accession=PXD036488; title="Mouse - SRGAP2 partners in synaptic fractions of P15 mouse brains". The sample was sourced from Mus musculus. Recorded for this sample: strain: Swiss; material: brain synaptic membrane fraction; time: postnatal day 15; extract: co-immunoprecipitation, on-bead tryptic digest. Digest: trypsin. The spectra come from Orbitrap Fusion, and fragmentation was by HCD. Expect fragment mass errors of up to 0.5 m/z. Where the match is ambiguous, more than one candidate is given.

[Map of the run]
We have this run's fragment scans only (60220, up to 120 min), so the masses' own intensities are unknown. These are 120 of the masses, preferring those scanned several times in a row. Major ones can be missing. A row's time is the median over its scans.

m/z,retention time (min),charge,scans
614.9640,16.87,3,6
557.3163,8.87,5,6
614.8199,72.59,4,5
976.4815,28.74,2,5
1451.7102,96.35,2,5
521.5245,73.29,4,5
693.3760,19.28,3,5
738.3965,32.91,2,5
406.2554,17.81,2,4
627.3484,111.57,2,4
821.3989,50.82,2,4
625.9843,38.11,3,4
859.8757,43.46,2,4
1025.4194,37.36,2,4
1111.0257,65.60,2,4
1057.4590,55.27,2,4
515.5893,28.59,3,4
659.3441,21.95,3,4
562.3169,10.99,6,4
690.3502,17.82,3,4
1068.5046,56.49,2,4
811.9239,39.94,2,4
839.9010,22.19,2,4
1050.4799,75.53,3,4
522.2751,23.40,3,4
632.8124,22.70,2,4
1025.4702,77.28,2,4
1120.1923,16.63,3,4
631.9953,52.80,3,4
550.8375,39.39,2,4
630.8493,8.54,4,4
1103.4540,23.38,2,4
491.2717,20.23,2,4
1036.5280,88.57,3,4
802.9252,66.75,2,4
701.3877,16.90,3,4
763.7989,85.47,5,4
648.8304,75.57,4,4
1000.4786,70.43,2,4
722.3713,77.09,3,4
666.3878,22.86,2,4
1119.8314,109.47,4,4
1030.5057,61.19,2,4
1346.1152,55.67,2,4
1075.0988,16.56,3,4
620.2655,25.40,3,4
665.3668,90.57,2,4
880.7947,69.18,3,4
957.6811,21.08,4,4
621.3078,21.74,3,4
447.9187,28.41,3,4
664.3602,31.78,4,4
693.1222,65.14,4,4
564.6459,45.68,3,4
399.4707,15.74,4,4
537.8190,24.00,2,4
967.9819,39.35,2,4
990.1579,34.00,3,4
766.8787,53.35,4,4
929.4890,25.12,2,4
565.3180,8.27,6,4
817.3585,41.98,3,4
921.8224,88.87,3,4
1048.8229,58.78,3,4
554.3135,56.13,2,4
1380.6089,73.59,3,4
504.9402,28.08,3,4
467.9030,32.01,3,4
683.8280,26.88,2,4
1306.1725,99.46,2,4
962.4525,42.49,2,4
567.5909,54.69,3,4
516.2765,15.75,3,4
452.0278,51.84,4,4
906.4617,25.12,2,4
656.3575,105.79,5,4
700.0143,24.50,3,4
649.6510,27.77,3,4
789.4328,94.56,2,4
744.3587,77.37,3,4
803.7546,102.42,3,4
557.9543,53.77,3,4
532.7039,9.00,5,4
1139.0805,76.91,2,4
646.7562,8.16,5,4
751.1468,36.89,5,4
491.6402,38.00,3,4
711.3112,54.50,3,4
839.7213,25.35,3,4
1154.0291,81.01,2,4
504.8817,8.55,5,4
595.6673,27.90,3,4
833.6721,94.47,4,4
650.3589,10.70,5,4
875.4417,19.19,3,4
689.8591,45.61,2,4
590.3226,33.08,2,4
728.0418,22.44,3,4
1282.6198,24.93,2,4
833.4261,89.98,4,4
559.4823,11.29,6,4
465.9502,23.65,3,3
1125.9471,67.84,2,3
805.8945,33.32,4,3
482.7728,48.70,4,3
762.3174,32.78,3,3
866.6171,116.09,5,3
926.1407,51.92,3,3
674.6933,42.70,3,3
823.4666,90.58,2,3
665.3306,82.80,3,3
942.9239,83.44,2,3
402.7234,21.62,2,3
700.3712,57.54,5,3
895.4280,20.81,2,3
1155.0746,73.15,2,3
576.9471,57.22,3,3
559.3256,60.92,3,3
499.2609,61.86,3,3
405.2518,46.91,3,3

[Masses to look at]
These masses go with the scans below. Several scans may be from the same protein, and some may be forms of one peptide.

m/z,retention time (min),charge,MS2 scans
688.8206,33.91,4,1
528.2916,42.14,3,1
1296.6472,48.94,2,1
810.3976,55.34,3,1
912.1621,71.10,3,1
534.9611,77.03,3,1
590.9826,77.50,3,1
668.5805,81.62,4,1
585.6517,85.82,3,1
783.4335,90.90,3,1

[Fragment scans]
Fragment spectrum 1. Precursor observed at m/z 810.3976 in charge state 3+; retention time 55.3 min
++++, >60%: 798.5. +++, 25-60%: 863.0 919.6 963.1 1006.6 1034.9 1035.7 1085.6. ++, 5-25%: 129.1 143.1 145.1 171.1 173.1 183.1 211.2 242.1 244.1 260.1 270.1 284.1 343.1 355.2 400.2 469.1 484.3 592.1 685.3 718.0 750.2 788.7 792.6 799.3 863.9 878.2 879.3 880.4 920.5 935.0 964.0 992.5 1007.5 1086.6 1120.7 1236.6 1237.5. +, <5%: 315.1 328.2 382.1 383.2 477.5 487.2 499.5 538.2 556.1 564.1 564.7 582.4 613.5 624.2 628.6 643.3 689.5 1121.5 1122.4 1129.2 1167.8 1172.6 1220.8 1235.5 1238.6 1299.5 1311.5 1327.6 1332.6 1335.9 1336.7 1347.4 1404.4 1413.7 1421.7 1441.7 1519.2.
Candidates:
- DGSTGSSLEPELEERTQELPVR | very strong
Marked peaks:
- y4, 484.3
- y5, 613.5
- y11++, 685.3
- y12++, 750.2
- y13++, 798.5
- y14++, 863.0
- y15++, 919.6
- y16++, 963.1
- y17++, 1006.6
- y18++, 1034.9
- y19++, 1085.6
- y20++, 1129.2
- b2, 173.1
- b3, 260.1
- b7, 592.1
- b3-H2O, 242.1
- b4-H2O, 343.1
- b5-H2O, 400.2
- b6-H2O, 487.2
- a2, 145.1

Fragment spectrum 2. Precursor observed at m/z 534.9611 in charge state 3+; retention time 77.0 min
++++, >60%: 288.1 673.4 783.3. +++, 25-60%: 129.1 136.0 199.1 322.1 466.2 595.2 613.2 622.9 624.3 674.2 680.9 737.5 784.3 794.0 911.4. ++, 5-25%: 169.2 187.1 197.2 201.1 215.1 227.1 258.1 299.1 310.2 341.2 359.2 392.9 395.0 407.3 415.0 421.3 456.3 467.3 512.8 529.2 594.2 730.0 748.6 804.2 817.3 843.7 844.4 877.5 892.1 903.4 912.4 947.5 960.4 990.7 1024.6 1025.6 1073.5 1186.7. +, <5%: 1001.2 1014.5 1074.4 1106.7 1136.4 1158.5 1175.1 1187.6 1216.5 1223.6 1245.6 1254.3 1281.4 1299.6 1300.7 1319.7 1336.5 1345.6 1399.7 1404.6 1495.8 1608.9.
Candidates:
- SGLTGYIKGIFGFRS | very strong
Marked peaks:
- y4, 466.2
- y5, 613.2
- y7, 783.3
- y8, 911.4
- y8++, 456.3
- y9, 1024.6
- y9++, 512.8
- y10++, 594.2
- y11++, 622.9
- y12, 1345.6
- y12++, 673.4
- y13++, 730.0
- b3, 258.1
- b4, 359.2
- b9, 877.5
- b10, 990.7
- y5-H2O, 595.2
- b4-H2O, 341.2
- p-H2O+++, 529.2
- immonium Y, 136.0
- y4 M+1, 467.3
- y7 M+1, 784.3
- y8 M+1, 912.4
- y9 M+1, 1025.6

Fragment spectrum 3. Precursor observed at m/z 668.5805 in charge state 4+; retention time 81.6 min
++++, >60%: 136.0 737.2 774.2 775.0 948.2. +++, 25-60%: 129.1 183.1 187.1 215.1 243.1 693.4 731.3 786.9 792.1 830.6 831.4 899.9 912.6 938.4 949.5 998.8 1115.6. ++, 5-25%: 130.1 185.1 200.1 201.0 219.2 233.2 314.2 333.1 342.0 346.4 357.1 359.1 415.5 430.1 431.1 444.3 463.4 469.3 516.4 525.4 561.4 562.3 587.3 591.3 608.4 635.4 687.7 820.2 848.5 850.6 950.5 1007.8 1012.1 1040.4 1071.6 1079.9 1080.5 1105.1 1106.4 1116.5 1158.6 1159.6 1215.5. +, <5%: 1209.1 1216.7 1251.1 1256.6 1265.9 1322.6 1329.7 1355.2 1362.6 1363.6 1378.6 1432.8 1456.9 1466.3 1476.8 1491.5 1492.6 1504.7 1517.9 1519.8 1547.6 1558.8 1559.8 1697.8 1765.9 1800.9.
Candidates:
- LEAQAYTAYLSGMLRFEHQEWK | very strong
Marked peaks:
- y2, 333.1
- y8, 1159.6
- y11++, 731.3
- y12, 1547.6
- y12++, 774.2
- y14++, 912.6
- y15++, 948.2
- y16++, 998.8
- y17++, 1079.9
- y18++, 1115.6
- y19+++, 786.9
- y20++, 1215.5
- b2, 243.1
- b3, 314.2
- b8, 848.5
- y1-H2O, 129.1
- y3-H2O, 444.3
- a2, 215.1
- y13++ or b8-H2O, 830.6
- b16-NH3++ or b16-H2O++, 899.9
- immonium Y, 136.0

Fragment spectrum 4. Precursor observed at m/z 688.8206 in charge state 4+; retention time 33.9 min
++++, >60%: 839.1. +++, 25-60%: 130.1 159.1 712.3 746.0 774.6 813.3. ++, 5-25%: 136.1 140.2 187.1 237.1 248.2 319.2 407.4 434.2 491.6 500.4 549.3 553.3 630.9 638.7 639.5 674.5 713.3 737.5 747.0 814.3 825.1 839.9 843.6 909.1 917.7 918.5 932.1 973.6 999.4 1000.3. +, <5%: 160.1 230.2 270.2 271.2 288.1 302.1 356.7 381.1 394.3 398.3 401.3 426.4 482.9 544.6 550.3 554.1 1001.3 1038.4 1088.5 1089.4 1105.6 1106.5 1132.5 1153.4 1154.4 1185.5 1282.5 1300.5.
Candidates:
- MGQELDGGASEGFFNRGHGAPPGGPGPR | strong
Marked peaks:
- y4, 426.4
- y7++, 319.2
- y11, 999.4
- y11++, 500.4
- y15++, 737.5
- y17++, 839.1
- b3++, 159.1
- b12, 1132.5
- y23-H2O++, 1088.5
- a10, 918.5
- y11 M+1, 1000.3

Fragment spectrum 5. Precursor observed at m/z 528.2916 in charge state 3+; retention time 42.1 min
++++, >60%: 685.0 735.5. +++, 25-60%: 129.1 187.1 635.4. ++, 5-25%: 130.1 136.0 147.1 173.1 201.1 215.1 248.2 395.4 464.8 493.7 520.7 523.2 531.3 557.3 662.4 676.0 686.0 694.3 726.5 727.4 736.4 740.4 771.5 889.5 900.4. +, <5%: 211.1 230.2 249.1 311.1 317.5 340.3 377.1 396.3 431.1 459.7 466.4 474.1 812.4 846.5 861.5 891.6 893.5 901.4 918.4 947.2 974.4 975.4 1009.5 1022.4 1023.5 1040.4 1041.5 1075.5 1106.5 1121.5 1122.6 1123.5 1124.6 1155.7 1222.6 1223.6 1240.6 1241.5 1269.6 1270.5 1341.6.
Candidates:
- LTVNDFVRDKFTK | very strong
Marked peaks:
- y1, 147.1
- y2, 248.2
- y4, 523.2
- y7, 893.5
- y8++, 520.7
- y9, 1155.7
- y10, 1269.6
- y10++, 635.4
- y11++, 685.0
- y12++, 735.5
- b2, 215.1
- b9++, 531.3
- y1-H2O, 129.1
- y2-H2O, 230.2
- y11-H2O++, 676.0
- y12-H2O++, 726.5
- b7-H2O, 771.5
- a2, 187.1
- b7++ or y3, 395.4
- y10 M+1, 1270.5

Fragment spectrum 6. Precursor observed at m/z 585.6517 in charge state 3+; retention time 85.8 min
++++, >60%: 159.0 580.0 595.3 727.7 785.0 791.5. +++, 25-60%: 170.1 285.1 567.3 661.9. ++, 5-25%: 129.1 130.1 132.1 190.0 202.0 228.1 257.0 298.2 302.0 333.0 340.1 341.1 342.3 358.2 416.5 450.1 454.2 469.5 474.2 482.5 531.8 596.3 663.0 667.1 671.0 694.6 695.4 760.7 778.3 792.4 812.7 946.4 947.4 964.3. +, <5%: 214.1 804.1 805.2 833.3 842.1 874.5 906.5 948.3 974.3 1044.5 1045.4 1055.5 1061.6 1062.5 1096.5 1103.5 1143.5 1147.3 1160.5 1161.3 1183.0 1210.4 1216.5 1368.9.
Candidates:
- WDMFLRDPVPRPLL | very strong
Marked peaks:
- y1, 132.1
- y5, 595.3
- y5++, 298.2
- y7, 791.5
- y8, 906.5
- y8++, 454.2
- y9++, 531.8
- y11++, 661.9
- y12++, 727.7
- y13++, 785.0
- b2, 302.0
- b7, 964.3
- b7++, 482.5
- b8, 1061.6
- b9, 1160.5
- b13++, 812.7
- b7-H2O, 946.4
- b7-NH3, 947.4
- b9-NH3, 1143.5
- b7-NH3++ or b7-H2O++, 474.2
- immonium W, 159.0
- y5 M+1, 596.3
- y7 M+1, 792.4
- b7-NH3 M+1, 948.3

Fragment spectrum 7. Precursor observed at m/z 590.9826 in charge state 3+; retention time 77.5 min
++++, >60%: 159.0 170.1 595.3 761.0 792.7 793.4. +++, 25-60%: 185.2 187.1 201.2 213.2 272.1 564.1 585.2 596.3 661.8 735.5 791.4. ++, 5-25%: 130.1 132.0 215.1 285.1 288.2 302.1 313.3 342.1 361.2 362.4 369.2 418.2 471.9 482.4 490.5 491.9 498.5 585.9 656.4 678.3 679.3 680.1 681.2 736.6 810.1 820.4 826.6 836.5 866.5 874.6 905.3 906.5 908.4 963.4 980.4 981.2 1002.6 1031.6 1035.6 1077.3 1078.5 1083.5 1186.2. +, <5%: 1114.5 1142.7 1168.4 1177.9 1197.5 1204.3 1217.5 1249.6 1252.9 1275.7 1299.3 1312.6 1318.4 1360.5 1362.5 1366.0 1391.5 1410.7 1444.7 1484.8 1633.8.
Compared with scan 6, the neutral mass is about 15.99 Da heavier. Shared peaks include that scan's b2, y1, y5, y7, y8 and y11++. Shifted by that mass, divided by the ion's charge: scan 6's b7 to 980.4, b8 to 1077.3, b13++ to 820.4, y12++ to 735.5, y13++ to 792.7.
Candidates:
- WDM[+15.9949]FLRDPVPRPLL | very strong
Marked peaks:
- y1, 132.0
- y3, 342.1
- y5, 595.3
- y7, 791.4
- y8, 906.5
- y11++, 661.8
- y12++, 735.5
- y13++, 792.7
- b2, 302.1
- b7, 980.4
- b8, 1077.3
- b13++, 820.4
- b7-NH3, 963.4
- a5, 681.2
- b7++ or y12+++, 490.5
- p-H2O+++, 585.2
- immonium W, 159.0
- y5 M+1, 596.3

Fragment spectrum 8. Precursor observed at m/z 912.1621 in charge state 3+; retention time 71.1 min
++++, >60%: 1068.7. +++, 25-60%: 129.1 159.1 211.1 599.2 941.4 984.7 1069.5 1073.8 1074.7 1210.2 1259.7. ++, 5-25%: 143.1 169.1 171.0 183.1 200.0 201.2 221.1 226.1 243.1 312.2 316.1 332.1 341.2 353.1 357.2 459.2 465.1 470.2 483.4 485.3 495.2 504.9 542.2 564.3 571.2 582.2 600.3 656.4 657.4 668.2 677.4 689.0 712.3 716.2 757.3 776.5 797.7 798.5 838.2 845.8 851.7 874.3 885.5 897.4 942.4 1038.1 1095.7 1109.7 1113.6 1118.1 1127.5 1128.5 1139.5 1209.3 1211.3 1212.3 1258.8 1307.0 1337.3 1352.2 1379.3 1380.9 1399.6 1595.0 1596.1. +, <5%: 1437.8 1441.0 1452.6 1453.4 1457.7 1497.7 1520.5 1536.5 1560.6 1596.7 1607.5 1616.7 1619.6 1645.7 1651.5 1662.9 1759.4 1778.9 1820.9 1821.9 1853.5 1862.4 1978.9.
Candidates:
- NKQEVPAFPEPDVAVEVKTPLDLAK | very strong
Marked peaks:
- y6, 656.4
- y7, 757.3
- y8, 885.5
- y10, 1113.6
- y14, 1497.7
- y15, 1595.0
- y15++, 797.7
- y17, 1820.9
- y20++, 1068.7
- y21++, 1118.1
- y24+++, 874.3
- b2, 243.1
- b5, 599.2
- b23++, 1259.7
- y1-H2O, 129.1
- y2-H2O, 200.0
- y5-NH3, 542.2
- b2-NH3, 226.1
- b3-H2O, 353.1
- b5-NH3, 582.2
- b8-NH3, 897.4
- a5 or b10++, 571.2
- y9 or y18++, 984.7
- b5 M+1, 600.3
- y15 M+1, 1596.1
- y17 M+1, 1821.9

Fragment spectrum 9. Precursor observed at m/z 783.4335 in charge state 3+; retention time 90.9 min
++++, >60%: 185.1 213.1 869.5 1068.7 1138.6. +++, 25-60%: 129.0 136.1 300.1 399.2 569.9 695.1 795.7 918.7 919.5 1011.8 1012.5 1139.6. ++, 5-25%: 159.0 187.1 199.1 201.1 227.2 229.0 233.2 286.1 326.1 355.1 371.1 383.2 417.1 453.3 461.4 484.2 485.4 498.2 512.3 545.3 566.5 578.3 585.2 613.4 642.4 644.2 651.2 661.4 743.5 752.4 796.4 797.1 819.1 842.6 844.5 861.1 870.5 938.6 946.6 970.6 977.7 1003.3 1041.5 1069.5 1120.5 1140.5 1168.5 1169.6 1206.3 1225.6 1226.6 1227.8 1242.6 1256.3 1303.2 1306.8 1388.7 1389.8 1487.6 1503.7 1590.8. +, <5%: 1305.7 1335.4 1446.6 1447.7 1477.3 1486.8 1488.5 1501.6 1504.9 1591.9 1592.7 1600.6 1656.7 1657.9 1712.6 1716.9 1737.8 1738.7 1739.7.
Candidates:
- VILGEVFSDYSPAQVVVKELR | very strong
Marked peaks:
- y3, 417.1
- y4, 545.3
- y5, 644.2
- y6, 743.5
- y7, 842.6
- y8, 970.6
- y9, 1041.5
- y10, 1138.6
- y10++, 569.9
- y11, 1225.6
- y11++, 613.4
- y12, 1388.7
- y12++, 695.1
- y13, 1503.7
- y13++, 752.4
- y14, 1590.8
- y14++, 795.7
- y15, 1737.8
- y15++, 869.5
- y16++, 919.5
- y18++, 1011.8
- y19++, 1068.7
- b2, 213.1
- b3, 326.1
- b4, 383.2
- b5, 512.3
- y3-H2O, 399.2
- y13-NH3, 1486.8
- a2, 185.1
- a5, 484.2
- immonium Y, 136.1
- y10 M+1, 1139.6
- y11 M+1, 1226.6
- y12 M+1, 1389.8
- y13 M+1, 1504.9
- y14 M+1, 1591.9
- y15 M+1, 1738.7

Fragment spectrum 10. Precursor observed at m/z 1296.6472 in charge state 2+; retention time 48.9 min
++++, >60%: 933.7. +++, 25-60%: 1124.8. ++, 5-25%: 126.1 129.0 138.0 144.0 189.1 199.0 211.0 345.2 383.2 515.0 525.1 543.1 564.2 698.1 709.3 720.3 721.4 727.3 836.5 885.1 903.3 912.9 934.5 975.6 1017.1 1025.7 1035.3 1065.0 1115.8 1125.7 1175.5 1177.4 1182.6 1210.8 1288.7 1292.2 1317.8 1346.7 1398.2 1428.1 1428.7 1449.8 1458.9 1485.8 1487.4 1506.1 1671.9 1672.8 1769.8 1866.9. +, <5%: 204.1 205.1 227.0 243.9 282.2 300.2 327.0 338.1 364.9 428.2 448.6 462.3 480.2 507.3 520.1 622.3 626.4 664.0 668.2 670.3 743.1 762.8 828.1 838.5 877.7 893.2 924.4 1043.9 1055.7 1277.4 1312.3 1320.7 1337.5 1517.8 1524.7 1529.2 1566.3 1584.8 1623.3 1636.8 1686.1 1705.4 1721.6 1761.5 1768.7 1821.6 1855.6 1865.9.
Candidates:
- TAATPTPSPPPPGTTQDALAGVGSTGSR | strong
Marked peaks:
- y5, 507.3
- y6, 564.2
- y8, 720.3
- y11, 975.6
- y18, 1671.9
- y18++, 836.5
- y19, 1768.7
- y19++, 885.1
- y20, 1865.9
- y20++, 933.7
- y22++, 1025.7
- y24++, 1124.8
- b4, 345.2
- b6, 543.1
- b8, 727.3
- b4-H2O, 327.0
- b6-H2O, 525.1
- b7-H2O, 622.3
- b8-H2O, 709.3
- b10-H2O, 903.3
- b16-NH3, 1485.8
- y8 M+1, 721.4
- y18 M+1, 1672.8

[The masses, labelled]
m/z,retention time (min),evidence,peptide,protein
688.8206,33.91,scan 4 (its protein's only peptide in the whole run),MGQELDGGASEGFFNRGHGAPPGGPGPR,Fam241b (rests on one peptide)
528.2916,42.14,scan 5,LTVNDFVRDKFTK,Slc25a12
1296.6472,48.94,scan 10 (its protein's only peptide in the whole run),TAATPTPSPPPPGTTQDALAGVGSTGSR,Mctp1 (rests on one peptide)
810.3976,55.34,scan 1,DGSTGSSLEPELEERTQELPVR,Arhgap39
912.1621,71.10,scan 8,NKQEVPAFPEPDVAVEVKTPLDLAK,Trip4
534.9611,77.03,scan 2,SGLTGYIKGIFGFRS,Srp68
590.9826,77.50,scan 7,WDM[+15.9949]FLRDPVPRPLL,Grn
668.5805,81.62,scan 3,LEAQAYTAYLSGMLRFEHQEWK,Srp68
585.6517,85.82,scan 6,WDMFLRDPVPRPLL,Grn
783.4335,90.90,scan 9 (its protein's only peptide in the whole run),VILGEVFSDYSPAQVVVKELR,Lmtk3 (rests on one peptide)

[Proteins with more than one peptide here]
- Scans 2 and 3: 2 peptides of Signal recognition particle subunit SRP68 (Srp68, Q8BMA6). These scans cover residues 183-204 and 611-625 of its 625 residues.